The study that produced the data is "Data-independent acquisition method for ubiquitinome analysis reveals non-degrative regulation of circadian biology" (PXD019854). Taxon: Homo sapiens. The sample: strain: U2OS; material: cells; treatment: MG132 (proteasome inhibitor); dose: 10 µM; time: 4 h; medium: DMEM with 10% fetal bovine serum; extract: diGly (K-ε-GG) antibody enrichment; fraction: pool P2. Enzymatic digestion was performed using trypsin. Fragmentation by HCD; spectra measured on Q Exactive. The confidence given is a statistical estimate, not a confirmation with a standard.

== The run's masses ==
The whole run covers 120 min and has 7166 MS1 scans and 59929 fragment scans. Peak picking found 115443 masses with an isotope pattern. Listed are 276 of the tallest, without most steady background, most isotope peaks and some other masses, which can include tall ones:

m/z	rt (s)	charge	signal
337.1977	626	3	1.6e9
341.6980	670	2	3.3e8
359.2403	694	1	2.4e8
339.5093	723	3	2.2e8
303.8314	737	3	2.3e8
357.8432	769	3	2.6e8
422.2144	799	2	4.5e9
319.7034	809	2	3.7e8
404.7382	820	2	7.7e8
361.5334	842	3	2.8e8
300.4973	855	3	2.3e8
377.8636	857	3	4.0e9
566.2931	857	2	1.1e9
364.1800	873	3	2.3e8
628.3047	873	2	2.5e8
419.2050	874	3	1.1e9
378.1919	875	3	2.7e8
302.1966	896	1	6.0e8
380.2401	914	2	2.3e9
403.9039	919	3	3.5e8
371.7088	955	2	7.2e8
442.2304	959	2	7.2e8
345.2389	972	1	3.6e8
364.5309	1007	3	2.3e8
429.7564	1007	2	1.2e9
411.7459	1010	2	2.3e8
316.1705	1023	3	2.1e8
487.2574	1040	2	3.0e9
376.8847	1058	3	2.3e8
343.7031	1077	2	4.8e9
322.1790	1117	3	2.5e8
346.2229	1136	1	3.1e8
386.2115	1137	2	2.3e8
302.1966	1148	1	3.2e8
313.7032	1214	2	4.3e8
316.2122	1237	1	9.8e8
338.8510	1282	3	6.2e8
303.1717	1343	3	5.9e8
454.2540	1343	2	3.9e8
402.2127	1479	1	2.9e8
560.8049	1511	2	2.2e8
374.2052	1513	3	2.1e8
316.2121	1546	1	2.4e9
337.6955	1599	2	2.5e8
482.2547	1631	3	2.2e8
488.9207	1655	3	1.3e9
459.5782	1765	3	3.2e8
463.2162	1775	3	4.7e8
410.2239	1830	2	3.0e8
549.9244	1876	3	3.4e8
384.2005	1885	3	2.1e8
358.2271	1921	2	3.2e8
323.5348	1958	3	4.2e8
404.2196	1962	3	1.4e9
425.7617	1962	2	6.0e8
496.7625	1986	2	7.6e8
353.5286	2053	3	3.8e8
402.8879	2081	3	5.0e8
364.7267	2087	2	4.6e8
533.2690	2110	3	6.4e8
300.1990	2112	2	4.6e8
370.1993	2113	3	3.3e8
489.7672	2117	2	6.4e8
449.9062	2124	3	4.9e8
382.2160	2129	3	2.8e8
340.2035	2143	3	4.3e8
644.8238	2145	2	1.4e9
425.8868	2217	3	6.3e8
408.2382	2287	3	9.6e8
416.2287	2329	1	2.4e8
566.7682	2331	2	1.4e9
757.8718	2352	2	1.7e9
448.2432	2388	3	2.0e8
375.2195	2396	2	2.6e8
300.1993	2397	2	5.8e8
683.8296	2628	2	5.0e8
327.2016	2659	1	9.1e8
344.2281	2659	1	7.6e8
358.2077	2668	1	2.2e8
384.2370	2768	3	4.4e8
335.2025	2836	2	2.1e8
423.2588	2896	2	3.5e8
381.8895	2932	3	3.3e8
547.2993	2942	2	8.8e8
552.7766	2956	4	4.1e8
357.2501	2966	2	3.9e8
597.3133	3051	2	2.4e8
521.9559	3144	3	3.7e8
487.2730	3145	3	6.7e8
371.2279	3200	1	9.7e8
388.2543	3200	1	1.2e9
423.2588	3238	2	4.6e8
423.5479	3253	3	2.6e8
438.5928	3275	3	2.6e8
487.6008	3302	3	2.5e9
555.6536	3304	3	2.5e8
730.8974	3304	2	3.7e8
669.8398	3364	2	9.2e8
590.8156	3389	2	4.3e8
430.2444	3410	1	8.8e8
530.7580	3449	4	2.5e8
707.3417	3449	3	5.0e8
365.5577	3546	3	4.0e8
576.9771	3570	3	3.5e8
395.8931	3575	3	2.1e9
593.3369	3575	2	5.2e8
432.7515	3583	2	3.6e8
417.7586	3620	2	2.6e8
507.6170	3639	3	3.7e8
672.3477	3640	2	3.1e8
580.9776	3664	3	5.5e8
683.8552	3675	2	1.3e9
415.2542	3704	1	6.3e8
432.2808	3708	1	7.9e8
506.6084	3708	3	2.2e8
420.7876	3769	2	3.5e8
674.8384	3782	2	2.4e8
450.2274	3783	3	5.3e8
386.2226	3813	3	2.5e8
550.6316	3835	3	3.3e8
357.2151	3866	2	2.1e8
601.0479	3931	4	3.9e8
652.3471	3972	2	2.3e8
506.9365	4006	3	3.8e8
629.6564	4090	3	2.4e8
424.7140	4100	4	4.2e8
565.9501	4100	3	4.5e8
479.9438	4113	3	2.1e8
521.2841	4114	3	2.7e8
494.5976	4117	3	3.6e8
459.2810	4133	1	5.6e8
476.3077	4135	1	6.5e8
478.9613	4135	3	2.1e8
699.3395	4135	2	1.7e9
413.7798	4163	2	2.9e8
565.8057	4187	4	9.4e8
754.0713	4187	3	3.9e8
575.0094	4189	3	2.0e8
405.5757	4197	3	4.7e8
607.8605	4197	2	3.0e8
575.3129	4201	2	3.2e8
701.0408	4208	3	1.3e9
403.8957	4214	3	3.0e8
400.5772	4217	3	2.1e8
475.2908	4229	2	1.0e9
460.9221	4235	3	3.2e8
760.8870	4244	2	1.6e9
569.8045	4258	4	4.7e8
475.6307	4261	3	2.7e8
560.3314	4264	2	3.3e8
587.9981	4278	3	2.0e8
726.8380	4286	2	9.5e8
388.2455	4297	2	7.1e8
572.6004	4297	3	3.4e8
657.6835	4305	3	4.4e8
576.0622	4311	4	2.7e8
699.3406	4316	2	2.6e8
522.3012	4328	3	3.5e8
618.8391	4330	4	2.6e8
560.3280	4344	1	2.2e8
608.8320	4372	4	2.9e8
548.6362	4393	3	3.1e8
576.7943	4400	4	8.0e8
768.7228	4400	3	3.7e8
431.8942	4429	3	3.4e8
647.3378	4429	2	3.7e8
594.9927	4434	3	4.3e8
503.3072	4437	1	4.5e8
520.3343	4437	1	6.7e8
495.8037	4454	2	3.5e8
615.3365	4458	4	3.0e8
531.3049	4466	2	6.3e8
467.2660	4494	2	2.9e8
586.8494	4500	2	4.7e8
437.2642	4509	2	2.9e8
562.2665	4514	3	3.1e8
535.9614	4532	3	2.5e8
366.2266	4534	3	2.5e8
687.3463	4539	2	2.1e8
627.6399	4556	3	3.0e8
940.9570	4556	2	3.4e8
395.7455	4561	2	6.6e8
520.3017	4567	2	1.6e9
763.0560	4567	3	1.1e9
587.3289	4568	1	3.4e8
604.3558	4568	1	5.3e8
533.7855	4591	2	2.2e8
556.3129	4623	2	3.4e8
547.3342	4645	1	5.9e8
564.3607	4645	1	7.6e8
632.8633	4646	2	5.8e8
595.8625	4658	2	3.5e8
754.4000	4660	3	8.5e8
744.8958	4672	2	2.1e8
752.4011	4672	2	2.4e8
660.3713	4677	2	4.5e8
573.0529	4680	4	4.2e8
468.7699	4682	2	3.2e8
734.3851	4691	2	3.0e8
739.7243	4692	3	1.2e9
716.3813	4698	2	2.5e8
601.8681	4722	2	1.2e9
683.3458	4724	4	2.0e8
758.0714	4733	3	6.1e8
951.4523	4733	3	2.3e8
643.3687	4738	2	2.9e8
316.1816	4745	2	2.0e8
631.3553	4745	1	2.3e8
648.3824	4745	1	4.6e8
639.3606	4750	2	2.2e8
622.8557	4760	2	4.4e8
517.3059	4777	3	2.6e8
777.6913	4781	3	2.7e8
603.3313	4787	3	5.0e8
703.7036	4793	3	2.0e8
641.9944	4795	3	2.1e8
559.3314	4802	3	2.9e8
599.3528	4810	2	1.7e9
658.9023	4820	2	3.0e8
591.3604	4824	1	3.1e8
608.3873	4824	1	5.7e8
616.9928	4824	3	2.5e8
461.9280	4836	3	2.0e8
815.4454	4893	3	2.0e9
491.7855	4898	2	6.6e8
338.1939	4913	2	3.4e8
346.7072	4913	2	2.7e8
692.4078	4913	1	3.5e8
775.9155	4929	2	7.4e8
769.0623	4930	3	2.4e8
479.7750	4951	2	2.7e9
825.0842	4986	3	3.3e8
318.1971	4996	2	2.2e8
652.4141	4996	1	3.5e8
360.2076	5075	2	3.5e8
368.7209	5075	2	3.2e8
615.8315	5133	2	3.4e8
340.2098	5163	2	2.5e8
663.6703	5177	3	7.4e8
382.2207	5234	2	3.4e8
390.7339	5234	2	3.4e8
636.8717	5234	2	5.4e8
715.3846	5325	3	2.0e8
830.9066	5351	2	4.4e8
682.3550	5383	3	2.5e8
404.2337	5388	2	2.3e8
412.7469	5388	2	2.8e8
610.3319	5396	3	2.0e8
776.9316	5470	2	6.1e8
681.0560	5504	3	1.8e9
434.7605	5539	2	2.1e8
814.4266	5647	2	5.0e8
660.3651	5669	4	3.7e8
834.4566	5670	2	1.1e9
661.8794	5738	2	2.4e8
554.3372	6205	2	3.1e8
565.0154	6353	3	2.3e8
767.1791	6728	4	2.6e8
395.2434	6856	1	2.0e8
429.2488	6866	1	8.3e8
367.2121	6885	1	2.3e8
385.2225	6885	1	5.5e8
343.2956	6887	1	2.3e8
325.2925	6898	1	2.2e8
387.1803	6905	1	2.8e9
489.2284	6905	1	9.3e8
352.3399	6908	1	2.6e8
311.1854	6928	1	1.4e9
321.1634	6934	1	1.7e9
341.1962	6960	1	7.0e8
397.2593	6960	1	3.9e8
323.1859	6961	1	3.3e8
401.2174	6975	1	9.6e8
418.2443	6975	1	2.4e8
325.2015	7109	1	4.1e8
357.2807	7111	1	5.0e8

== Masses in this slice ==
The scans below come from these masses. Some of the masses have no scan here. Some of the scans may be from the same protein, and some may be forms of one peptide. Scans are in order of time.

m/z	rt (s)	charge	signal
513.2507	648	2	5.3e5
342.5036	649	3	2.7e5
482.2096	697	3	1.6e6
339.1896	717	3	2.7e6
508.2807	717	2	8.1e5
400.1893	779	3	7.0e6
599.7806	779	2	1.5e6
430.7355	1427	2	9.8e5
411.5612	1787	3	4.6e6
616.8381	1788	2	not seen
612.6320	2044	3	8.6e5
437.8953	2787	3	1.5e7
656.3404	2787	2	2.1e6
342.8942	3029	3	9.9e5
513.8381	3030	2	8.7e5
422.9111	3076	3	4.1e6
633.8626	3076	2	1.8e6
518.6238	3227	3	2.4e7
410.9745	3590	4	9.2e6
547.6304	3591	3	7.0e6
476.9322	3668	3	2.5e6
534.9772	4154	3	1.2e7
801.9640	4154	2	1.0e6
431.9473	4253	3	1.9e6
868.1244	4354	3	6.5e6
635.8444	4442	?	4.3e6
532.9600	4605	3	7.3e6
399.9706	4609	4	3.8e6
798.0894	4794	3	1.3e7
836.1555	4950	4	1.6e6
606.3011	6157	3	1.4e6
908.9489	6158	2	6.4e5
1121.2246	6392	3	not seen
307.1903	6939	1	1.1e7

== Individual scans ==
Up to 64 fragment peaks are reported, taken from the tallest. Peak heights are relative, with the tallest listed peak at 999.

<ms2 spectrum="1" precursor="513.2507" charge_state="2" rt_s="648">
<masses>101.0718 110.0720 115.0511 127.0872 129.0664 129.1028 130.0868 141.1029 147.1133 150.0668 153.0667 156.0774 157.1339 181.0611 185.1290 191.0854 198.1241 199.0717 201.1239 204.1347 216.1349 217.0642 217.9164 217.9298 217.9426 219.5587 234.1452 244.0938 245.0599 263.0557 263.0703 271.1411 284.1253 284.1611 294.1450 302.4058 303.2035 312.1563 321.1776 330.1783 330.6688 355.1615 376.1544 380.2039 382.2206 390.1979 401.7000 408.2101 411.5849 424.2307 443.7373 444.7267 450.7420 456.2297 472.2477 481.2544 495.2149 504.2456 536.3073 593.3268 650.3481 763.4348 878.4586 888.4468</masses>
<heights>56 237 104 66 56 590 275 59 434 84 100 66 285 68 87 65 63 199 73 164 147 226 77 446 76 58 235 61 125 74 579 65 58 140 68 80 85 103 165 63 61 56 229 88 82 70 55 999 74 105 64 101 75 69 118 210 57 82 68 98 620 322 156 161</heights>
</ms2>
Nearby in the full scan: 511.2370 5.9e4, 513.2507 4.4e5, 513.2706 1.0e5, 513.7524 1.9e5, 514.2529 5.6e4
Ranking:
1. M[Oxidation]DLK[GG]SSSK (0.99)
Peak annotations: 129.1028 [y1-H2O+], 130.0868 [y1-NH3+], 147.1133 [y1+], 199.0717 [b2-CH4SO+], 216.1349 [y2-H2O+], 234.1452 [y2+], 245.0599 [b2-H2O+], 263.0703 [b2+], 312.1563 [b3-CH4SO+], 321.1776 [y3+], 330.1783 [int K[GG]S], 376.1544 [b3+], 382.2206 [y6++], 390.1979 [y4-H2O+], 408.2101 [y4+], 481.2544 [precursor-CH4SO++], 504.2456 [precursor-H2O++], 650.3481 [y5+], 763.4348 [y6+], 878.4586 [y7+]

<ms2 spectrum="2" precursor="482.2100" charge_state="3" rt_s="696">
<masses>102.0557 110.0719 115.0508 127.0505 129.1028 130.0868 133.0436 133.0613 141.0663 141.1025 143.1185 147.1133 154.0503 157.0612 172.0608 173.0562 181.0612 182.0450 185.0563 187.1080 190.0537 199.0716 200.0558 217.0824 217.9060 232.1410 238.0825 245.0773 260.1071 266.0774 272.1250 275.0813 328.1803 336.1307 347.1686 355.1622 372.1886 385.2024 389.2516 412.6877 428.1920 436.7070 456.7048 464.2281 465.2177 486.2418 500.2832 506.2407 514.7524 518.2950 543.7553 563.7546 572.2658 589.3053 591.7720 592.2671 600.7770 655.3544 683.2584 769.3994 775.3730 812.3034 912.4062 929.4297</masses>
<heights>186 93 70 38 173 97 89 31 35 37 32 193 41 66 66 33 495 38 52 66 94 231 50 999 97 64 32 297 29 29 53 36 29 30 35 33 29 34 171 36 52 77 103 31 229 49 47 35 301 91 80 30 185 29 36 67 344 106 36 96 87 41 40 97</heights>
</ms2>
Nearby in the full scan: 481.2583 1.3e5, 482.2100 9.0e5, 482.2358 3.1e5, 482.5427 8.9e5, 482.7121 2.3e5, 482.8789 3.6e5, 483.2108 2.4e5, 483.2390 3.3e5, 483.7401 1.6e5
Ranking:
1. DEGDVC[Carbamidomethyl]NHEK[GG]K (0.99)
Peak annotations: 102.0557 [immonium E], 110.0719 [immonium H], 129.1028 [y1-H2O+], 130.0868 [y1-NH3+], 133.0436 [immonium C(cam)], 147.1133 [y1+], 173.0562 [int GD], 217.0824 [a2+], 245.0773 [b2+], 260.1071 [int VC[Carbamidomethyl]], 272.1250 [int GDV], 275.0813 [int C[Carbamidomethyl]N], 328.1803 [y4++], 372.1886 [int EK[GG]], 385.2024 [y5++], 389.2516 [y2+], 456.7048 [y6-NH3++], 465.2177 [y6++], 500.2832 [y3-H2O+], 506.2407 [y7-NH3++], 514.7524 [y7++], 518.2950 [y3+], 563.7546 [y8-NH3++], 572.2658 [y8++], 591.7720 [y9-H2O++], 592.2671 [y9-NH3++], 600.7770 [y9++], 655.3544 [y4+], 769.3994 [y5+], 912.4062 [y6-NH3+], 929.4297 [y6+]

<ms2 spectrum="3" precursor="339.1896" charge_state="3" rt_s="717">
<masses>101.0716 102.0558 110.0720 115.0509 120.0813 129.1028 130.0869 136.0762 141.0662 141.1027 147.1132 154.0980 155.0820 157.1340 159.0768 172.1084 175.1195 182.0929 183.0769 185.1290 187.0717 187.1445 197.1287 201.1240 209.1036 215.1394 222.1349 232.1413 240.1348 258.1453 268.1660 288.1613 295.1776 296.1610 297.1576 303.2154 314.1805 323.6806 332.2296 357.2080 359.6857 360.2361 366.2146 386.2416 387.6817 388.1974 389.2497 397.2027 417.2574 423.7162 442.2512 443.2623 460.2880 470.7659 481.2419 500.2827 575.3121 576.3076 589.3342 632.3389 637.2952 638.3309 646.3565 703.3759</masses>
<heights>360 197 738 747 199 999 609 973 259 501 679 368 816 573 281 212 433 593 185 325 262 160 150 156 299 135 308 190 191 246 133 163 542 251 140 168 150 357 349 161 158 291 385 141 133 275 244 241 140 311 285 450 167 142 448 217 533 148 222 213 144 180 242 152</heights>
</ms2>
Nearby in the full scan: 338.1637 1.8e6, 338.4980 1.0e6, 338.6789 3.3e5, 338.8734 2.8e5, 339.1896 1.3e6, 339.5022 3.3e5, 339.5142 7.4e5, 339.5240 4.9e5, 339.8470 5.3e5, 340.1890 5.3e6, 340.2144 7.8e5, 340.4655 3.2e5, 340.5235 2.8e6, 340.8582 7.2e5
Ranking:
1. AGALGADGKQK (0.99)
Peak annotations: 101.0716 [a2+], 129.1028 [y1-H2O+], 130.0869 [y1-NH3+], 147.1132 [y1+], 172.1084 [a3+], 182.0929 [b3-H2O+], 222.1349 [y4-NH3++], 258.1453 [y2-NH3+], 288.1613 [y5++], 295.1776 [b4-H2O+], 314.1805 [int GKQ], 323.6806 [y6++], 386.2416 [y3-NH3+], 443.2623 [y4-NH3+], 460.2880 [y4+], 575.3121 [y5+], 646.3565 [y6+], 703.3759 [y7+]

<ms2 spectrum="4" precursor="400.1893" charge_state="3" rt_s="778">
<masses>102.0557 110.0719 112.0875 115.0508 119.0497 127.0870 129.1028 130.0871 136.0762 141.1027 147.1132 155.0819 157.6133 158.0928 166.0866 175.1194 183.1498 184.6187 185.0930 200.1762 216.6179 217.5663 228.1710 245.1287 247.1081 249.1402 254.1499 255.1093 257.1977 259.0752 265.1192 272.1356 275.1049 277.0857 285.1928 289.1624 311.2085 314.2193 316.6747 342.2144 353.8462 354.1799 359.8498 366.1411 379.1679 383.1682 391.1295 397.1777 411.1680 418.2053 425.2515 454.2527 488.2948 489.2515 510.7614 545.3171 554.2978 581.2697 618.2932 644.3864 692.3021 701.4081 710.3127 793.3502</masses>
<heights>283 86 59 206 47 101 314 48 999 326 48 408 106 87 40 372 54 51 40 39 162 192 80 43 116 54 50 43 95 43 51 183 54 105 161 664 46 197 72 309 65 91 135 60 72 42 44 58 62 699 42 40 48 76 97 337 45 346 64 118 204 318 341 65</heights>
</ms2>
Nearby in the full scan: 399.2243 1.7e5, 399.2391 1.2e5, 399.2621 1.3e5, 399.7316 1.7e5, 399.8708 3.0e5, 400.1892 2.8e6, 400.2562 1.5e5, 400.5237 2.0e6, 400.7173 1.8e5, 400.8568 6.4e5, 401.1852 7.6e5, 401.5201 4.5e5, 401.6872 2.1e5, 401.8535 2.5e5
Ranking:
1. K[GG]VM[Oxidation]EYENR (0.99)
Peak annotations: 102.0557 [immonium E], 112.0875 [immonium R-NH3], 136.0762 [immonium Y], 158.0928 [y1-NH3+], 175.1194 [y1+], 245.1287 [b3++], 259.0752 [int M[Oxidation]E-H2O], 272.1356 [y2-NH3+], 277.0857 [int M[Oxidation]E], 289.1624 [y2+], 314.2193 [a2+], 342.2144 [b2+], 418.2053 [y3+], 425.2515 [b3-CH4SO+], 489.2515 [b3+], 554.2978 [b4-CH4SO+], 581.2697 [y4+], 618.2932 [b4+], 692.3021 [y5-H2O+], 710.3127 [y5+], 793.3502 [y6-CH4SO+]

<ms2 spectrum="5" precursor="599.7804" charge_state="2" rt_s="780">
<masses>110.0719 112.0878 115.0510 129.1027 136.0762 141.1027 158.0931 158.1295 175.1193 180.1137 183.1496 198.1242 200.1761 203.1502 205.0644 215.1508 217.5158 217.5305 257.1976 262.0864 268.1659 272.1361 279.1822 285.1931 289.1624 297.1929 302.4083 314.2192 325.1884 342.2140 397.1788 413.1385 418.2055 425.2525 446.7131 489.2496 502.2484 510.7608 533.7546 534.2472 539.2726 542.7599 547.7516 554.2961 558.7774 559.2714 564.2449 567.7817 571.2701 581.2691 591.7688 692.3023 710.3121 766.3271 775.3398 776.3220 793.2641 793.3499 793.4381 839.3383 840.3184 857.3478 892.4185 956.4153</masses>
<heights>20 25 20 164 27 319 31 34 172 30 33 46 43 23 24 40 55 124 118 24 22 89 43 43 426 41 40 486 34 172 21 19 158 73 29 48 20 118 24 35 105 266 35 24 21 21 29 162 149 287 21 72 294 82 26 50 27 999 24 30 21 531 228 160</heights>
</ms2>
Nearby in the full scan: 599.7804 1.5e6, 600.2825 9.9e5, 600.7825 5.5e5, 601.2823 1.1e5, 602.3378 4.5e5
Same neutral mass as scan 4, at another charge and at about the same time. Shared peaks include that scan's b2+, b3+, y1+, y2+, y3+, y4+ and y5+.
Ranking:
1. K[GG]VM[Oxidation]EYENR (0.99)
Peak annotations: 112.0878 [immonium R-NH3], 136.0762 [immonium Y], 158.0931 [y1-NH3+], 175.1193 [y1+], 215.1508 [a1+], 272.1361 [y2-NH3+], 289.1624 [y2+], 314.2192 [a2+], 325.1884 [b2-NH3+], 342.2140 [b2+], 418.2055 [y3+], 425.2525 [b3-CH4SO+], 489.2496 [b3+], 554.2961 [b4-CH4SO+], 564.2449 [y4-NH3+], 567.7817 [precursor-CH4SO++], 581.2691 [y4+], 692.3023 [y5-H2O+], 710.3121 [y5+], 793.3499 [y6-CH4SO+], 839.3383 [y6-H2O+], 840.3184 [y6-NH3+], 857.3478 [y6+], 892.4185 [y7-CH4SO+], 956.4153 [y7+]

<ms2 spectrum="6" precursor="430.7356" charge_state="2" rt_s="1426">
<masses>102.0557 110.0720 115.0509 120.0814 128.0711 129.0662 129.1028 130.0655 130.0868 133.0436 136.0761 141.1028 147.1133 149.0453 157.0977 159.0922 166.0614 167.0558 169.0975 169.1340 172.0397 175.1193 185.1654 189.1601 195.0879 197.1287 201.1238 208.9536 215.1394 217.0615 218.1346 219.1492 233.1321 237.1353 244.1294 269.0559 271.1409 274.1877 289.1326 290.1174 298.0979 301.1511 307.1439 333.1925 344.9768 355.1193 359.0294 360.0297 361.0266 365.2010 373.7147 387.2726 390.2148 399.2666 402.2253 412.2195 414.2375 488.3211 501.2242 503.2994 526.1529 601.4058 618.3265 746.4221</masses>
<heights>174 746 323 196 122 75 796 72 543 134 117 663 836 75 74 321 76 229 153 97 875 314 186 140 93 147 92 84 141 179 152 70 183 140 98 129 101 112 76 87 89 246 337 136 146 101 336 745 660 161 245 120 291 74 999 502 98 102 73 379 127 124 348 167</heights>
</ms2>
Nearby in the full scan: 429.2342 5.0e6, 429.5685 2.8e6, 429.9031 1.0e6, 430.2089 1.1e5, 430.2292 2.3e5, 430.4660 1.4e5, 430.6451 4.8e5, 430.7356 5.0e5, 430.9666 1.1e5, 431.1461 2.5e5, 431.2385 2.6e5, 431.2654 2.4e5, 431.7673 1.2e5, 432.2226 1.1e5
Ranking:
1. GGKDK[GG]GGK (0.98)
Peak annotations: 115.0509 [b2+], 129.1028 [y1-H2O+], 130.0868 [y1-NH3+], 147.1133 [y1+], 244.1294 [y3-NH3+], 301.1511 [y5-NH3++], 365.2010 [y6-NH3++], 373.7147 [y6++], 402.2253 [y7++], 503.2994 [y4+], 618.3265 [y5+], 746.4221 [y6+]

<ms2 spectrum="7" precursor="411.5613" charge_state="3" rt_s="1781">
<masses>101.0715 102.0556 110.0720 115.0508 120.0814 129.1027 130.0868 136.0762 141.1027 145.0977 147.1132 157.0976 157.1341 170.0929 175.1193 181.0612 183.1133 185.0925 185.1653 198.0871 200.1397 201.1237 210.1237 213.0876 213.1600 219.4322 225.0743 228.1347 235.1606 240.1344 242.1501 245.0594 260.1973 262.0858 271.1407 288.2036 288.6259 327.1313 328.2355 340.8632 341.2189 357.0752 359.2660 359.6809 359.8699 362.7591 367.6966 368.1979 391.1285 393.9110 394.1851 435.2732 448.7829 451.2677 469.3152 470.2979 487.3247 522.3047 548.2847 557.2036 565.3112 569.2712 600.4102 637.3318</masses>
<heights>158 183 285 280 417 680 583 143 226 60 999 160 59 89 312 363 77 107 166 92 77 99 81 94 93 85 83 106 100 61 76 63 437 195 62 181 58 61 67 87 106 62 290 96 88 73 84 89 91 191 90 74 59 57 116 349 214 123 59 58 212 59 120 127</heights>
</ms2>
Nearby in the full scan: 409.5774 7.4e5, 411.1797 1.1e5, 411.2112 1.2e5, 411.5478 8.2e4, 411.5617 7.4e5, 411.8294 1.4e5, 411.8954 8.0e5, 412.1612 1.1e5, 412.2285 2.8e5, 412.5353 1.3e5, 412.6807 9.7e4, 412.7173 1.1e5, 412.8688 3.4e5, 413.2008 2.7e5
Ranking:
1. NM[Oxidation]EK[GG]IQVIK (0.99)
Peak annotations: 101.0715 [immonium Q], 102.0556 [immonium E], 129.1027 [y1-H2O+], 130.0868 [y1-NH3+], 147.1132 [y1+], 198.0871 [b2-CH4SO+], 245.0594 [b2-NH3+], 260.1973 [y2+], 262.0858 [b2+], 327.1313 [b3-CH4SO+], 341.2189 [int IQV], 359.2660 [y3+], 391.1285 [b3+], 469.3152 [y4-H2O+], 470.2979 [y4-NH3+], 487.3247 [y4+], 569.2712 [b4-CH4SO+], 600.4102 [y5+]

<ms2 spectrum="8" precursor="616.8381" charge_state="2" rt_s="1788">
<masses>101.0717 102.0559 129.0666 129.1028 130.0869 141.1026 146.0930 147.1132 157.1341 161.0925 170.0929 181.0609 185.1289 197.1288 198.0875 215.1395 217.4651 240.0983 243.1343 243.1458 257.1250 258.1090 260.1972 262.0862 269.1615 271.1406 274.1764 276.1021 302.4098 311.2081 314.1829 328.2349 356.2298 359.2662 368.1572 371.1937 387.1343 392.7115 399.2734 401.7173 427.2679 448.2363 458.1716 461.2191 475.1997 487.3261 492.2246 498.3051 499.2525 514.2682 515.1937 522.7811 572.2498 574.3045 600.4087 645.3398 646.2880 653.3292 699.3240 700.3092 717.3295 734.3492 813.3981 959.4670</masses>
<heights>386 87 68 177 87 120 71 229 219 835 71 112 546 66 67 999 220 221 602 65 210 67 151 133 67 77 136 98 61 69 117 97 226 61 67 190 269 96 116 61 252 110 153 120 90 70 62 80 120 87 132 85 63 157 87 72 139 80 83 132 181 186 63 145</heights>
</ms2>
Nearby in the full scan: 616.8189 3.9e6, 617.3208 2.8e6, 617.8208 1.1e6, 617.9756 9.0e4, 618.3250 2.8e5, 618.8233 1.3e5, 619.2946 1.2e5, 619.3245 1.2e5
Same neutral mass as scan 7, at another charge and at about the same time. Recurring here: scan 7's b2+, y1+, y2+, y3+, y4+ and y5+.
Ranking:
1. NM[Oxidation]EK[GG]IQVIK (0.90)
Peak annotations: 101.0717 [immonium Q], 102.0559 [immonium E], 129.1028 [y1-H2O+], 130.0869 [y1-NH3+], 147.1132 [y1+], 198.0875 [b2-CH4SO+], 260.1972 [y2+], 262.0862 [b2+], 359.2662 [y3+], 487.3261 [y4+], 600.4087 [y5+]

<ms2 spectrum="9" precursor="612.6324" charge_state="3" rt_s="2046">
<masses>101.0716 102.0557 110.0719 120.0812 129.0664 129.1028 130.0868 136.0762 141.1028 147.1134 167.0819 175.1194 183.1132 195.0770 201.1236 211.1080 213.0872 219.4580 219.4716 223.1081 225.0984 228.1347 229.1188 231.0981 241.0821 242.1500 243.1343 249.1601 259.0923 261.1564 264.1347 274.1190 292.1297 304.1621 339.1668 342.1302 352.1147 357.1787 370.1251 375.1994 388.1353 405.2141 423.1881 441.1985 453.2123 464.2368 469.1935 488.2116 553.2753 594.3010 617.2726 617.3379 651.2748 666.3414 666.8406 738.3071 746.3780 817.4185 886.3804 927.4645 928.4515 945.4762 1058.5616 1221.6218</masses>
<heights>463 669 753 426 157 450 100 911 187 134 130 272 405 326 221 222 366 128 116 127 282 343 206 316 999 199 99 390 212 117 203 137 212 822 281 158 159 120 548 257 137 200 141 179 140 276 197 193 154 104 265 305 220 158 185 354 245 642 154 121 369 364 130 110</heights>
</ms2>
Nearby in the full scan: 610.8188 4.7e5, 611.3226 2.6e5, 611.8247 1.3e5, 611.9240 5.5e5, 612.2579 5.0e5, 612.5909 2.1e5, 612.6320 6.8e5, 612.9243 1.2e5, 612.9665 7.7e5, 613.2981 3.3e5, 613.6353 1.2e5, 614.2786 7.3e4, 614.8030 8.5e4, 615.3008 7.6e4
Ranking:
1. EEEVQYIQAEK[GG]NNK (0.99)
Peak annotations: 101.0716 [immonium Q], 102.0557 [a1+], 129.1028 [y1-H2O+], 130.0868 [y1-NH3+], 136.0762 [immonium Y], 147.1134 [y1+], 201.1236 [int EV-CO], 211.1080 [int EV-H2O], 228.1347 [int VQ], 229.1188 [int EV], 231.0981 [a2+], 241.0821 [b2-H2O+], 242.1500 [int IQ], 259.0923 [b2+], 261.1564 [y2+], 264.1347 [int QY-CO], 292.1297 [int QY], 339.1668 [int EVQ-H2O], 357.1787 [int EVQ], 370.1251 [b3-H2O+], 375.1994 [y3+], 388.1353 [b3+], 405.2141 [int QYI], 464.2368 [y7-H2O++], 469.1935 [b4-H2O+], 617.3379 [y4+], 666.3414 [y10-H2O++], 666.8406 [y10-H2O++ M+1], 746.3780 [y5+], 817.4185 [y6+], 927.4645 [y7-H2O+], 928.4515 [y7-NH3+], 945.4762 [y7+], 1058.5616 [y8+], 1221.6218 [y9+]

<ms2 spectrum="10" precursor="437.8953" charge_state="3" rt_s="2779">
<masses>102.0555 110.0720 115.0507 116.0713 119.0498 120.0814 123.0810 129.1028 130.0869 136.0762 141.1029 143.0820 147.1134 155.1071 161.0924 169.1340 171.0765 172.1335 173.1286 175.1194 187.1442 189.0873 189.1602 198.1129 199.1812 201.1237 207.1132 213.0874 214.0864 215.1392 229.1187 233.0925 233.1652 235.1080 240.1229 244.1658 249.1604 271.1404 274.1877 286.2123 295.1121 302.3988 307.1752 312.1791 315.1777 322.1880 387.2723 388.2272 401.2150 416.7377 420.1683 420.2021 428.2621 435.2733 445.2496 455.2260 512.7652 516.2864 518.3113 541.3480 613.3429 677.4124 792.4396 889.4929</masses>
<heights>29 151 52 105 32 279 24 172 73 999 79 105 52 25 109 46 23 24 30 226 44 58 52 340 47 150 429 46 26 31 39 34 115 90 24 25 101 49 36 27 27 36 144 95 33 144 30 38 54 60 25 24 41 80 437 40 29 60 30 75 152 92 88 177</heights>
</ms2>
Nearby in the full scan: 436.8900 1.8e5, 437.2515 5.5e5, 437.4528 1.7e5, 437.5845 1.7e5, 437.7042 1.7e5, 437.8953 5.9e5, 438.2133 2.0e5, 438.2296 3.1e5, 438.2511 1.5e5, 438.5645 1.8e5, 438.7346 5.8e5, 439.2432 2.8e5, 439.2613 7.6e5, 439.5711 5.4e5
Ranking:
1. AYSTPDK[GG]IFR (0.99)
Peak annotations: 120.0814 [immonium F], 136.0762 [immonium Y], 161.0924 [int ST-CO], 171.0765 [int ST-H2O], 175.1194 [y1+], 189.0873 [int ST], 207.1132 [a2+], 213.0874 [int PD], 235.1080 [b2+], 322.1880 [y2+], 435.2733 [y3+], 445.2496 [y6++], 455.2260 [int PDK[GG]], 677.4124 [y4+], 792.4396 [y5+], 889.4929 [y6+]

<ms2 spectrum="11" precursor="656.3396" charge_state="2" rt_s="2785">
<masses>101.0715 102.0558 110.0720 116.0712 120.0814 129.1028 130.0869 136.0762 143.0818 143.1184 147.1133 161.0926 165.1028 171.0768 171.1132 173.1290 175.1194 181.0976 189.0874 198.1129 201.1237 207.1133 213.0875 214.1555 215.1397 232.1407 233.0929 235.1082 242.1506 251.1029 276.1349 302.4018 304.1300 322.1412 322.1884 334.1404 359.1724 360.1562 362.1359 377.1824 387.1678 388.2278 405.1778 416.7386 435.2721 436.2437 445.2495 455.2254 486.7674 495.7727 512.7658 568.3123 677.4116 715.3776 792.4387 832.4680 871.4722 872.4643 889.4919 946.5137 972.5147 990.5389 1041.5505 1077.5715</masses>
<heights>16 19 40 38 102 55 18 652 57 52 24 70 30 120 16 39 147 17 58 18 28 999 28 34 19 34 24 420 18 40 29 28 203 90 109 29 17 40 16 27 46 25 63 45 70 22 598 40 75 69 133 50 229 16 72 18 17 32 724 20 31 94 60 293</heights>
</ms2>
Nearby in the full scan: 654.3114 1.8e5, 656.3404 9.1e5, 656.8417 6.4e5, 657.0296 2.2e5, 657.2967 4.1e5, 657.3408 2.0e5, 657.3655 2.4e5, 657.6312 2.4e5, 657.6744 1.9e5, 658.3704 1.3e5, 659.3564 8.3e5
Same neutral mass as scan 10, in a different charge state and at about the same time. The peaks in common include scan 10's b2+, y1+, y2+, y3+, y4+, y5+, y6+ and y6++.
Ranking:
1. AYSTPDK[GG]IFR (0.99)
Peak annotations: 120.0814 [immonium F], 136.0762 [immonium Y], 161.0926 [int ST-CO], 171.0768 [int ST-H2O], 175.1194 [y1+], 189.0874 [int ST], 207.1133 [a2+], 213.0875 [int PD], 233.0929 [int YS-H2O], 235.1082 [b2+], 251.1029 [int YS], 304.1300 [b3-H2O+], 322.1412 [b3+], 322.1884 [y2+], 405.1778 [b4-H2O+], 435.2721 [y3+], 436.2437 [y6-H2O++], 445.2495 [y6++], 455.2254 [int PDK[GG]], 486.7674 [y7-H2O++], 495.7727 [y7++], 568.3123 [int PDK[GG]I], 677.4116 [y4+], 715.3776 [int PDK[GG]IF], 792.4387 [y5+], 872.4643 [y6-NH3+], 889.4919 [y6+], 990.5389 [y7+], 1077.5715 [y8+]

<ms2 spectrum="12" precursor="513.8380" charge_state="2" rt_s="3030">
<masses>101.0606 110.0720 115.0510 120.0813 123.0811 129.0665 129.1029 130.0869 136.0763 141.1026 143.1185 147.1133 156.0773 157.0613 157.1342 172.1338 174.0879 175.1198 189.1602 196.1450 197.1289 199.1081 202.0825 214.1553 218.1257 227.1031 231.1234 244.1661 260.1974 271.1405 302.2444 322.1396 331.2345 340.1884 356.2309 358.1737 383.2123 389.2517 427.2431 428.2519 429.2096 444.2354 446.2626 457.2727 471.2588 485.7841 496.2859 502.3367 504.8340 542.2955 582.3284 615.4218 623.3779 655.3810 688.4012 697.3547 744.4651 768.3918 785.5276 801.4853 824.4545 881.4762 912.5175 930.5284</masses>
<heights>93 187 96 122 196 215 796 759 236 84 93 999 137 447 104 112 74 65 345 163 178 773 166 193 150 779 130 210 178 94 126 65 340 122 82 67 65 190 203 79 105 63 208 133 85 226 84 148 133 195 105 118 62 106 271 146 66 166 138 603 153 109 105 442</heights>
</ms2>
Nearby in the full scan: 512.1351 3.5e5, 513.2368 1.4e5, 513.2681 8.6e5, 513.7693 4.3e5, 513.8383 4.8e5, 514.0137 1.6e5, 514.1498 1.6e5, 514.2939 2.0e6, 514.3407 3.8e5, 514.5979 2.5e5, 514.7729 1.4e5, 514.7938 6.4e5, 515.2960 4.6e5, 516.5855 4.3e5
Ranking:
1. QIGLLLK[GG]K (0.85)
Peak annotations: 129.1029 [y1-H2O+], 130.0869 [y1-NH3+], 147.1133 [y1+], 214.1553 [a2+], 389.2517 [y2+], 502.3367 [y3+], 504.8340 [precursor-H2O++], 615.4218 [y4+], 785.5276 [y6+]

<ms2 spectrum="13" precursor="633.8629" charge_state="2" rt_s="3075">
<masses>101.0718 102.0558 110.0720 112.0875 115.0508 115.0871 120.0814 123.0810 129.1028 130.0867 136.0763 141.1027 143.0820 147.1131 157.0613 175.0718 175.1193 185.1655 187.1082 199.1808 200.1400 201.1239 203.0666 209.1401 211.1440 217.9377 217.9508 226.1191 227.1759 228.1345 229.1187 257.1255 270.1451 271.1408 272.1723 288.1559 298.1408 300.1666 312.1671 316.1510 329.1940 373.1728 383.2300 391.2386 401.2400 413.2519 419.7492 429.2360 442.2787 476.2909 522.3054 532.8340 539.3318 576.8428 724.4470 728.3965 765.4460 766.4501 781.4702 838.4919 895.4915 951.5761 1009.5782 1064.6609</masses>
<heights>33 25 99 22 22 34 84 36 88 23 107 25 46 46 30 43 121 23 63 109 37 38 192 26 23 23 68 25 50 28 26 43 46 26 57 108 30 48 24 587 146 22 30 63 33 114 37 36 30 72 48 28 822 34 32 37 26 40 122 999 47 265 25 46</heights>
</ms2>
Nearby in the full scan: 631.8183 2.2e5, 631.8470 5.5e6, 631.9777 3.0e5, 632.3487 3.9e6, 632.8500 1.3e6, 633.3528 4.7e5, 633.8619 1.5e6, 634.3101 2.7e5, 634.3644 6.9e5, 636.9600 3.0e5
Ranking:
1. SDLLGK[GG]PLGPR (0.99)
Peak annotations: 112.0875 [immonium R-NH3], 175.0718 [a2+], 175.1193 [y1+], 199.1808 [int LL-CO], 201.1239 [int DL-CO], 203.0666 [b2+], 211.1440 [int PL], 227.1759 [int LL], 229.1187 [int DL], 272.1723 [y2+], 288.1559 [a3+], 298.1408 [b3-H2O+], 300.1666 [int GK[GG]], 312.1671 [y3-NH3+], 316.1510 [b3+], 329.1940 [y3+], 391.2386 [y6++], 401.2400 [a4+], 413.2519 [int LGK[GG]], 419.7492 [y7++], 429.2360 [b4+], 442.2787 [y4+], 476.2909 [y8++], 522.3054 [y5-NH3+], 532.8340 [y9++], 539.3318 [y5+], 728.3965 [b6+], 781.4702 [y6+], 838.4919 [y7+], 951.5761 [y8+], 1064.6609 [y9+]

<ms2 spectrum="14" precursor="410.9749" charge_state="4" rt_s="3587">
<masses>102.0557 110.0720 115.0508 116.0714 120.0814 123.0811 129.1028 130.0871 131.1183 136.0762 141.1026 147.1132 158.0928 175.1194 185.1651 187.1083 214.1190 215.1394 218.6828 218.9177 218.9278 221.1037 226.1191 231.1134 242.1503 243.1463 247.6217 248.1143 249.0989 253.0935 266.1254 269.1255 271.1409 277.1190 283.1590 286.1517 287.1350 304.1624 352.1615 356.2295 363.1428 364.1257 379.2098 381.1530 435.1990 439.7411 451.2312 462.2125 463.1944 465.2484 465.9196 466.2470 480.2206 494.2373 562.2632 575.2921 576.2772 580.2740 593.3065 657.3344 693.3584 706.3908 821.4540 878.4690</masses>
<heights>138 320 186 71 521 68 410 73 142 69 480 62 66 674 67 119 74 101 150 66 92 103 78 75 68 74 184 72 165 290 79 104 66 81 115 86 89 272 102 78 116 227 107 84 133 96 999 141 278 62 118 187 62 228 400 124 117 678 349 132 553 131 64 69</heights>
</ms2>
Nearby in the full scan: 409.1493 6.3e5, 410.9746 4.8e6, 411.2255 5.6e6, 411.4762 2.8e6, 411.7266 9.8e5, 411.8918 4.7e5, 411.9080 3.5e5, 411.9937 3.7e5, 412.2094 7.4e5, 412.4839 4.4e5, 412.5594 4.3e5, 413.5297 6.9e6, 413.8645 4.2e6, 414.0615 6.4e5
Ranking:
1. LQHDVLK[GG]LEFER (0.99)
Peak annotations: 102.0557 [immonium E], 110.0720 [immonium H], 120.0814 [immonium F], 158.0928 [y1-NH3+], 175.1194 [y1+], 226.1191 [y3++], 242.1503 [b2+], 247.6217 [b4++], 253.0935 [int HD], 266.1254 [int QH], 277.1190 [int EF], 286.1517 [y2-H2O+], 287.1350 [y2-NH3+], 304.1624 [y2+], 352.1615 [int HDV], 356.2295 [int LK[GG]], 379.2098 [b3+], 381.1530 [int QHD], 451.2312 [y3+], 465.2484 [int HDVL], 480.2206 [int QHDV], 494.2373 [b4+], 562.2632 [y4-H2O+], 575.2921 [b5-H2O+], 576.2772 [b5-NH3+], 580.2740 [y4+], 593.3065 [b5+], 693.3584 [y5+], 706.3908 [b6+]

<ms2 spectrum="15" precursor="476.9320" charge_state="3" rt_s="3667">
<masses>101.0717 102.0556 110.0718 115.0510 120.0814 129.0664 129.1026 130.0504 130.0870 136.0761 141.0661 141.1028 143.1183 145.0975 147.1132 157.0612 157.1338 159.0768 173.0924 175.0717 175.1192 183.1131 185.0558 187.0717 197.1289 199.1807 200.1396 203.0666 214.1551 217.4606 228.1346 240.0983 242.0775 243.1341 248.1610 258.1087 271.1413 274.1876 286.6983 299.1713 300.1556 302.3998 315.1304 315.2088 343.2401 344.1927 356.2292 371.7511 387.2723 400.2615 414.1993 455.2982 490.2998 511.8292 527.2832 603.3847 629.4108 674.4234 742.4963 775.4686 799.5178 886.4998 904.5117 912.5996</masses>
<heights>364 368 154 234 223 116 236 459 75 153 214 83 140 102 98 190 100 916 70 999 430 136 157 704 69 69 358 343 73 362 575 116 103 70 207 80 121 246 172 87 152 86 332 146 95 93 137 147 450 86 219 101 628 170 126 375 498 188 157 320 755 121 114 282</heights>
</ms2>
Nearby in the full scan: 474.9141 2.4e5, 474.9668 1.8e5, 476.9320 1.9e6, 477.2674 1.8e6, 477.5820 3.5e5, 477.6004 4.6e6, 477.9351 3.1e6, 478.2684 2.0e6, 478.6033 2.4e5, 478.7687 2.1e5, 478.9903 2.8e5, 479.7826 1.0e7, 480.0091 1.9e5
Ranking:
1. DSGEQLGIK[GG]LVR (0.99)
Peak annotations: 101.0717 [immonium Q], 102.0556 [immonium E], 175.0717 [a2+], 175.1192 [y1+], 185.0558 [b2-H2O+], 203.0666 [b2+], 242.0775 [b3-H2O+], 274.1876 [y2+], 299.1713 [int QLG], 315.1304 [int GEQ], 315.2088 [y4++], 371.7511 [y5++], 387.2723 [y3+], 400.2615 [y6++], 455.2982 [int K[GG]LV], 629.4108 [y4+], 742.4963 [y5+], 799.5178 [y6+], 912.5996 [y7+]

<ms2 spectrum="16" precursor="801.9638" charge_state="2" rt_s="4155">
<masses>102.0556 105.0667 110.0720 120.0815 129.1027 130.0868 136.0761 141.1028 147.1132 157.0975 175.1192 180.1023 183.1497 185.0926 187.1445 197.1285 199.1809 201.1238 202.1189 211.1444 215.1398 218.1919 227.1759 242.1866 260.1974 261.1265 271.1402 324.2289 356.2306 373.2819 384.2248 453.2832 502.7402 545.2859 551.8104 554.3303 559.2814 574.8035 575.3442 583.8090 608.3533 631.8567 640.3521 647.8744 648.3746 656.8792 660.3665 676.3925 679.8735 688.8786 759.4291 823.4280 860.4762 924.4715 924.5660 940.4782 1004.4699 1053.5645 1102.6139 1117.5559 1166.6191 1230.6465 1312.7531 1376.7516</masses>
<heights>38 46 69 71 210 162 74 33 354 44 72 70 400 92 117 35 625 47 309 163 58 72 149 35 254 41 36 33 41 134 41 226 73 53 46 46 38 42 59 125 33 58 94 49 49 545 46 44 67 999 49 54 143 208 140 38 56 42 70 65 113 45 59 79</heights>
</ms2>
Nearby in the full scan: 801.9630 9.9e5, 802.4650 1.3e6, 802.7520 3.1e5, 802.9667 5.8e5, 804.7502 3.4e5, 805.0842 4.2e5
Ranking:
1. LIPLK[GG]TM[Oxidation]TSDILK (0.99)
Peak annotations: 129.1027 [y1-H2O+], 130.0868 [y1-NH3+], 147.1132 [y1+], 183.1497 [int IP-CO], 199.1809 [a2+], 211.1444 [int IP], 227.1759 [b2+], 242.1866 [y2-H2O+], 260.1974 [y2+], 324.2289 [b3+], 356.2306 [int LK[GG]], 373.2819 [y3+], 453.2832 [int PLK[GG]], 551.8104 [y9-CH4SO++], 554.3303 [int PLK[GG]T], 574.8035 [y9-H2O++], 575.3442 [y5+], 583.8090 [y9++], 608.3533 [y10-CH4SO++], 640.3521 [y10++], 656.8792 [y11-CH4SO++], 676.3925 [y6+], 679.8735 [y11-H2O++], 688.8786 [y11++], 759.4291 [y7-CH4SO+], 823.4280 [y7+], 860.4762 [y8-CH4SO+], 924.4715 [y8+], 1102.6139 [y9-CH4SO+], 1166.6191 [y9+], 1230.6465 [b10+], 1312.7531 [y11-CH4SO+], 1376.7516 [y11+]

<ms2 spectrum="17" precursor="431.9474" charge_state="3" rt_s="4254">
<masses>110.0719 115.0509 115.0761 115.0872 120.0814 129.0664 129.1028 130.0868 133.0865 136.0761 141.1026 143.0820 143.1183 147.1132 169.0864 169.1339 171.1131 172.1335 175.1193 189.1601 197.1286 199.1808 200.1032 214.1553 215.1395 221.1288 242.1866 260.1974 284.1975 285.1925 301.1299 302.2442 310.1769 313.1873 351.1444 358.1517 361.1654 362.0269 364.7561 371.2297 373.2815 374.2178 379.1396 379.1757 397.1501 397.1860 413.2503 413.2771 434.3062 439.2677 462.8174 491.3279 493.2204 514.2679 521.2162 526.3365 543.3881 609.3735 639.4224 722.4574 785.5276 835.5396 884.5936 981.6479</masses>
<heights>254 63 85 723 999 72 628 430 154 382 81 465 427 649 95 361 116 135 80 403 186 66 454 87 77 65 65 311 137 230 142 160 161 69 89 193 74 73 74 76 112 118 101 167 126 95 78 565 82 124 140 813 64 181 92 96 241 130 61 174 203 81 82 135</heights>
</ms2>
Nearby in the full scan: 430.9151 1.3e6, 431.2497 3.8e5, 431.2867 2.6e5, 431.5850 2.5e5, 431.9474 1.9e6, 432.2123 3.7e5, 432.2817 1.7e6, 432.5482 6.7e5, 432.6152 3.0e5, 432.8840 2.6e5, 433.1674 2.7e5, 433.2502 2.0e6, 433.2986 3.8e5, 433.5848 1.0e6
Ranking:
1. AAGLPVK[GG]GIILK (0.99)
Peak annotations: 115.0872 [a2+], 129.1028 [y1-H2O+], 130.0868 [y1-NH3+], 143.0820 [b2+], 147.1132 [y1+], 200.1032 [b3+], 242.1866 [y2-H2O+], 260.1974 [y2+], 284.1975 [int GII], 285.1925 [a4+], 313.1873 [b4+], 373.2815 [y3+], 413.2503 [int K[GG]GI], 439.2677 [int PVK[GG]], 491.3279 [y8++], 526.3365 [int K[GG]GII], 543.3881 [y5+], 609.3735 [int PVK[GG]GI], 722.4574 [int PVK[GG]GII], 785.5276 [y6+], 884.5936 [y7+], 981.6479 [y8+]

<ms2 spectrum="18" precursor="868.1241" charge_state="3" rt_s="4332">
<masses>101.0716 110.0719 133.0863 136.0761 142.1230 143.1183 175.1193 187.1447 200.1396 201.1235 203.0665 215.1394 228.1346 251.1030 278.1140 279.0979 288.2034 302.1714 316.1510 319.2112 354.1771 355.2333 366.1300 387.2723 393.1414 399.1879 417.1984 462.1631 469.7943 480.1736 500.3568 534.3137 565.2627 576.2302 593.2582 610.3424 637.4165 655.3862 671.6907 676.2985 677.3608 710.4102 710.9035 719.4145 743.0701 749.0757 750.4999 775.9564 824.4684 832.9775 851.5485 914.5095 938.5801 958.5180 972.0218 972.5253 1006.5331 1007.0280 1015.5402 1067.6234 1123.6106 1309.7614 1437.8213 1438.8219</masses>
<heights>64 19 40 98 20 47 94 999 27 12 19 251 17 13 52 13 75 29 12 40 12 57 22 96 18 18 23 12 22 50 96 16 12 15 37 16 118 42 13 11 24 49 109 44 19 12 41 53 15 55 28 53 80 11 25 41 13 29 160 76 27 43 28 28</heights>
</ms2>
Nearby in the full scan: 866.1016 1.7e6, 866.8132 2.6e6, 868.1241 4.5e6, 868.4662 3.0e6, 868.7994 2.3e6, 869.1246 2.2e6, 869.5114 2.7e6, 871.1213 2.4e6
Ranking: none found

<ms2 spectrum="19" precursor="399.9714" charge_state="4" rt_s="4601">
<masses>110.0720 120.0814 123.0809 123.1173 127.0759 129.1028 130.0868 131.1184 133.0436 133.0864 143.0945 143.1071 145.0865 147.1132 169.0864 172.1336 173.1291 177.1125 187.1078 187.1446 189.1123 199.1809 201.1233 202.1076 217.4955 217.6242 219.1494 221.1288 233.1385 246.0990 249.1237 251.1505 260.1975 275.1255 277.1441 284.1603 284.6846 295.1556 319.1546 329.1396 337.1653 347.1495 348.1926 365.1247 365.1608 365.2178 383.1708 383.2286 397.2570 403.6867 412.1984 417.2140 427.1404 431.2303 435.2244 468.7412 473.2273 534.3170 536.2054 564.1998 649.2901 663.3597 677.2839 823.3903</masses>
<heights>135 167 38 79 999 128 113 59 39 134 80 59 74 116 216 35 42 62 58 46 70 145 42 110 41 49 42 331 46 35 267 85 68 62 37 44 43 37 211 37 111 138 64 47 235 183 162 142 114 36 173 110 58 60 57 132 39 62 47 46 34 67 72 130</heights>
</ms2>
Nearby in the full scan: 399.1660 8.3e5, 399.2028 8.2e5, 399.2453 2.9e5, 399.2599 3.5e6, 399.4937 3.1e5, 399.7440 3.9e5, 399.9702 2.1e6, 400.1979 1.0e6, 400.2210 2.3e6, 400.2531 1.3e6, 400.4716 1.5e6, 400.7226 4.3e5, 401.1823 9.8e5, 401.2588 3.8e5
Ranking:
1. TFVSLLIC[Carbamidomethyl]EHHLK (0.99)
Peak annotations: 110.0720 [immonium H], 120.0814 [immonium F], 129.1028 [y1-H2O+], 130.0868 [y1-NH3+], 133.0436 [immonium C(cam)], 147.1132 [y1+], 221.1288 [a2+], 249.1237 [b2+], 260.1975 [y2+], 348.1926 [b3+], 397.2570 [y3+], 403.6867 [y6-NH3++], 412.1984 [y6++], 417.2140 [b4-H2O+], 427.1404 [int C[Carbamidomethyl]EH], 435.2244 [b4+], 468.7412 [y7++], 534.3170 [y4+], 564.1998 [int C[Carbamidomethyl]EHH], 663.3597 [y5+], 823.3903 [y6+]

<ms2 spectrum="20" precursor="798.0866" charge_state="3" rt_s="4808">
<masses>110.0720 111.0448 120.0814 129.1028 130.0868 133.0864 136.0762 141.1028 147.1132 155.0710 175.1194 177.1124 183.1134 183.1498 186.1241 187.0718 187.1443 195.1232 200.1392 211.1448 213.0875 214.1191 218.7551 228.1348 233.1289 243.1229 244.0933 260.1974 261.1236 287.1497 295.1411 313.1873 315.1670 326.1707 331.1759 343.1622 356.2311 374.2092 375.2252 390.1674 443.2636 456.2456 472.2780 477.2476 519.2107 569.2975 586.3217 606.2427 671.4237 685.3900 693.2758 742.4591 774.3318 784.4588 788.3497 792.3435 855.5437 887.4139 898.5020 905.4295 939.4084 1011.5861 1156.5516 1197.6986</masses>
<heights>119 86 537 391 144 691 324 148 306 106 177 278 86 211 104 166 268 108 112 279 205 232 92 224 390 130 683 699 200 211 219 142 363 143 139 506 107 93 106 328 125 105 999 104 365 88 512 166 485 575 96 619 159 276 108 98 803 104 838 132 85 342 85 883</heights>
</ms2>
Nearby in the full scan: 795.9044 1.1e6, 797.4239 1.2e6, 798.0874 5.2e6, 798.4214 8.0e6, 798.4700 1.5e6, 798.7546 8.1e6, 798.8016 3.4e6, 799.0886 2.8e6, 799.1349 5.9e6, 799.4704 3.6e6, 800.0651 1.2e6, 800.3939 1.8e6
Ranking:
1. IPYEESSVFSK[GG]INVVNPDLK (0.99)
Peak annotations: 120.0814 [immonium F], 129.1028 [y1-H2O+], 130.0868 [y1-NH3+], 136.0762 [immonium Y], 147.1132 [y1+], 183.1498 [a2+], 211.1448 [b2+], 260.1974 [y2+], 313.1873 [int NVV], 326.1707 [int PDL], 374.2092 [b3+], 375.2252 [y3+], 390.1674 [int PYE], 443.2636 [int SK[GG]I], 472.2780 [y4+], 477.2476 [int FSK[GG]], 519.2107 [int PYEE], 569.2975 [y5-NH3+], 586.3217 [y5+], 606.2427 [int PYEES], 685.3900 [y6+], 693.2758 [int PYEESS], 784.4588 [y7+], 788.3497 [b7-H2O+], 887.4139 [b8-H2O+], 898.5020 [y8+], 905.4295 [b8+], 1011.5861 [y9+]

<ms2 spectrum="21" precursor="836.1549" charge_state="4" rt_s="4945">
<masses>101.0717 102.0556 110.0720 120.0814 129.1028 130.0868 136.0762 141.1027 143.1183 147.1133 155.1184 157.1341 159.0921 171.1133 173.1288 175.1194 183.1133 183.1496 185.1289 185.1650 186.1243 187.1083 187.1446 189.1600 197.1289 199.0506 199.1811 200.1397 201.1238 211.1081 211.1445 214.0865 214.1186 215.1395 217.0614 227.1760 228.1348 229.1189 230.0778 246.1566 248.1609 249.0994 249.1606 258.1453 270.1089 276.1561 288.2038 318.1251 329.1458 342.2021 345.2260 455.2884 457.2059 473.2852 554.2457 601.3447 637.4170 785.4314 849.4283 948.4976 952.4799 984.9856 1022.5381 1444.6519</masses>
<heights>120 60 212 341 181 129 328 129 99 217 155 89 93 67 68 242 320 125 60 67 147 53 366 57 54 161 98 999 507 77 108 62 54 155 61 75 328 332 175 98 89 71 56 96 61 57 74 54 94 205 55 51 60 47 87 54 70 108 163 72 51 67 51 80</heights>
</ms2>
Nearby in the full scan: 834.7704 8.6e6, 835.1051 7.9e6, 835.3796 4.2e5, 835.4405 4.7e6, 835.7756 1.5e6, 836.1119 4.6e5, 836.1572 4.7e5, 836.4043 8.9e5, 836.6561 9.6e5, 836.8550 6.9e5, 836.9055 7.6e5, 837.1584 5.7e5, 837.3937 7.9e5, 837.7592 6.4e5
Ranking:
1. NINDVDTALSFYHM[Oxidation]AGASLDK[GG]VTM[Oxidation]QQVAR (0.90)
Peak annotations: 101.0717 [immonium Q], 110.0720 [immonium H], 120.0814 [immonium F], 136.0762 [immonium Y], 175.1194 [y1+], 200.1397 [a2+], 211.1081 [b2-NH3+], 228.1348 [b2+], 246.1566 [y2+], 329.1458 [int NDV], 345.2260 [y3+], 457.2059 [b4+], 473.2852 [y4+], 601.3447 [y5+], 785.4314 [y7-CH4SO+], 849.4283 [y7+], 948.4976 [y8+]

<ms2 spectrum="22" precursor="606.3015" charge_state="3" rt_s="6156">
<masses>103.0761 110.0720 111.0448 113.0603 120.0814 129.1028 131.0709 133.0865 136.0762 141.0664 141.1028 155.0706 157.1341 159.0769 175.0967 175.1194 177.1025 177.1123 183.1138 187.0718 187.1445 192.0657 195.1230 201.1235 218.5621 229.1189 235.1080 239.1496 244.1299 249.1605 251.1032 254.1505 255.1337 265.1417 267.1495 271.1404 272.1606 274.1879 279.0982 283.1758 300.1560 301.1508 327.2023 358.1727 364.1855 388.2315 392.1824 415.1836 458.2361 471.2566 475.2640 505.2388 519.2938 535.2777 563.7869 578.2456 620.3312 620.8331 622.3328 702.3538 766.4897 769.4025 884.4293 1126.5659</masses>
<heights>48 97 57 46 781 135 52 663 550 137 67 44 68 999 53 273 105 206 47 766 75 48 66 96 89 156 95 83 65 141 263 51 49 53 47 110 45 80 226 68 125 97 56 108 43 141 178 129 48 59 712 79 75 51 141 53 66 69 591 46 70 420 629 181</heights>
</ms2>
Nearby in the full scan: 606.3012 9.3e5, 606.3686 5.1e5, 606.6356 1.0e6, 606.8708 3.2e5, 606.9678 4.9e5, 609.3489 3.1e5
Ranking:
1. DALDYLK[GG]DFFSNVR (0.99)
Peak annotations: 120.0814 [immonium F], 136.0762 [immonium Y], 159.0769 [a2+], 175.1194 [y1+], 187.0718 [b2+], 201.1235 [int LD-CO], 229.1189 [int LD], 235.1080 [int FS], 251.1032 [int DY-CO], 272.1606 [a3+], 274.1879 [y2+], 279.0982 [int DY], 300.1560 [b3+], 301.1508 [int SNV], 358.1727 [int K[GG]D], 388.2315 [y3+], 392.1824 [int LDY], 415.1836 [b4+], 458.2361 [y4-NH3+], 471.2566 [int LK[GG]D], 475.2640 [y4+], 505.2388 [int K[GG]DF], 519.2938 [int YLK[GG]], 563.7869 [y8++], 578.2456 [b5+], 620.3312 [y9++], 620.8331 [y9++ M+1], 622.3328 [y5+], 769.4025 [y6+], 884.4293 [y7+], 1126.5659 [y8+]

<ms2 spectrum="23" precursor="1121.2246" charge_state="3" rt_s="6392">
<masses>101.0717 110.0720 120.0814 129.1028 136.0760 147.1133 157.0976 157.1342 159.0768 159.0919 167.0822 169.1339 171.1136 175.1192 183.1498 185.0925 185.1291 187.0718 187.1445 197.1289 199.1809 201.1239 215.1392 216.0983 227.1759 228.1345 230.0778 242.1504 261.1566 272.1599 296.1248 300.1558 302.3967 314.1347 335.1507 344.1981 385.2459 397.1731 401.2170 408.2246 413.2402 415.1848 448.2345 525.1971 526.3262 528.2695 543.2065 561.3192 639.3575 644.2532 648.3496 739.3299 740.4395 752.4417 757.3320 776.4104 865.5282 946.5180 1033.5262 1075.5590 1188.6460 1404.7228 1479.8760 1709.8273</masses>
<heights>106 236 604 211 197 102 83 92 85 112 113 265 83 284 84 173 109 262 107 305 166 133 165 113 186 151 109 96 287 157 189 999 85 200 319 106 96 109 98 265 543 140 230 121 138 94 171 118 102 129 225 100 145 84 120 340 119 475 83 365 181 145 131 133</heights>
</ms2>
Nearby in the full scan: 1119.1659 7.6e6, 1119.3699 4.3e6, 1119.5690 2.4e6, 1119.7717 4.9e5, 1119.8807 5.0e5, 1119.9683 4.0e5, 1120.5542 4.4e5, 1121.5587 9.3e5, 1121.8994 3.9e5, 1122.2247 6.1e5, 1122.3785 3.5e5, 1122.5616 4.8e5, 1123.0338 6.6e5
Ranking:
1. GGDPSETLQGELILK[GG]SAM[Oxidation]SEIEGIQSLIC[Carbamidomethyl]R (0.99)
Peak annotations: 101.0717 [immonium Q], 175.1192 [y1+], 230.0778 [b3+], 296.1248 [int PSE-H2O], 300.1558 [int GEL], 314.1347 [int PSE], 335.1507 [y2+], 401.2170 [int K[GG]SA], 413.2402 [int GELI], 415.1848 [int PSET], 448.2345 [y3+], 525.1971 [b6-H2O+], 528.2695 [int PSETL], 543.2065 [b6+], 561.3192 [y4+], 644.2532 [b7+], 648.3496 [y5+], 739.3299 [b8-H2O+], 757.3320 [b8+], 776.4104 [y6+], 946.5180 [y8+], 1075.5590 [y9+], 1188.6460 [y10+], 1404.7228 [y12+], 1709.8273 [y15+]

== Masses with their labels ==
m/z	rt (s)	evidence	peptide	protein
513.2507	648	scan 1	M[Oxidation]DLK[GG]SSSK	ARHGEF18
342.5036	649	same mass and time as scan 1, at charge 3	M[Oxidation]DLK[GG]SSSK	ARHGEF18
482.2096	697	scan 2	DEGDVC[Carbamidomethyl]NHEK[GG]K	MICU1
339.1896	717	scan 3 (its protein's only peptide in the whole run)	AGALGADGKQK	HEPH (rests on one peptide)
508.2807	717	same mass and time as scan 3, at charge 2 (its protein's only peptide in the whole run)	AGALGADGKQK	HEPH (rests on one peptide)
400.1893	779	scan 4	K[GG]VM[Oxidation]EYENR	MICU1
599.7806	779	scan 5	K[GG]VM[Oxidation]EYENR	MICU1
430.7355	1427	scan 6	GGKDK[GG]GGK	ARHGEF18
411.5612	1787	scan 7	NM[Oxidation]EK[GG]IQVIK	MAD2L2
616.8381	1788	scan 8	NM[Oxidation]EK[GG]IQVIK	MAD2L2
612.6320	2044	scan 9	EEEVQYIQAEK[GG]NNK	RIGI
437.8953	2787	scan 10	AYSTPDK[GG]IFR	MICU1
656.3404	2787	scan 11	AYSTPDK[GG]IFR	MICU1
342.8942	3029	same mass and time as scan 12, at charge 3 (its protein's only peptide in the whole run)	QIGLLLK[GG]K	PCDHA6 (rests on one peptide)
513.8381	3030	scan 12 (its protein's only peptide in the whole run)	QIGLLLK[GG]K	PCDHA6 (rests on one peptide)
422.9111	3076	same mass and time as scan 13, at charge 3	SDLLGK[GG]PLGPR	RAVER1
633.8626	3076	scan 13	SDLLGK[GG]PLGPR	RAVER1
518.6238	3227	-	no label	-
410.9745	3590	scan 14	LQHDVLK[GG]LEFER	MICU1
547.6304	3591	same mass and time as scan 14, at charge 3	LQHDVLK[GG]LEFER	MICU1
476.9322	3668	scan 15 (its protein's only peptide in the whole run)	DSGEQLGIK[GG]LVR	LNX2 (rests on one peptide)
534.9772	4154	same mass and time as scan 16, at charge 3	LIPLK[GG]TM[Oxidation]TSDILK	MAD2L2
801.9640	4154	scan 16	LIPLK[GG]TM[Oxidation]TSDILK	MAD2L2
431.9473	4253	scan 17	AAGLPVK[GG]GIILK	CENPB
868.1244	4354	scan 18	no label	-
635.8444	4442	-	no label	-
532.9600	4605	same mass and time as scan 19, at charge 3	TFVSLLIC[Carbamidomethyl]EHHLK	RIGI
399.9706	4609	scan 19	TFVSLLIC[Carbamidomethyl]EHHLK	RIGI
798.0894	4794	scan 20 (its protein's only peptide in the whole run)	IPYEESSVFSK[GG]INVVNPDLK	HSPBAP1 (rests on one peptide)
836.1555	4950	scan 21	NINDVDTALSFYHM[Oxidation]AGASLDK[GG]VTM[Oxidation]QQVAR	MICU1
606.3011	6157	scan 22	DALDYLK[GG]DFFSNVR	RIGI
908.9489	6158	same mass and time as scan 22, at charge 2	DALDYLK[GG]DFFSNVR	RIGI
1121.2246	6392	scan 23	GGDPSETLQGELILK[GG]SAM[Oxidation]SEIEGIQSLIC[Carbamidomethyl]R	ARHGEF18
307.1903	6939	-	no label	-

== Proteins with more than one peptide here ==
- Scans 1, 6 and 23: 3 peptides of Rho guanine nucleotide exchange factor 18 (ARHGEF18, Q6ZSZ5). These scans cover residues 661-668, 859-888 and 1245-1252 of its 1361 residues.
- Scans 2, 4, 5, 10, 11, 14 and 21: 5 peptides of Calcium uptake protein 1, mitochondrial (MICU1, Q9BPX6). These scans cover residues 78-88, 110-117, 120-129, 303-314 and 373-401 of its 476 residues.
- Scans 7, 8 and 16: 2 peptides of Mitotic spindle assembly checkpoint protein MAD2B (MAD2L2, Q9UI95). These scans cover residues 159-167 and 186-198 of its 211 residues.
- Scans 9, 19 and 22: 3 peptides of Antiviral innate immune response receptor RIG-I (RIGI, O95786). These scans cover residues 35-48, 271-283 and 562-575 of its 925 residues.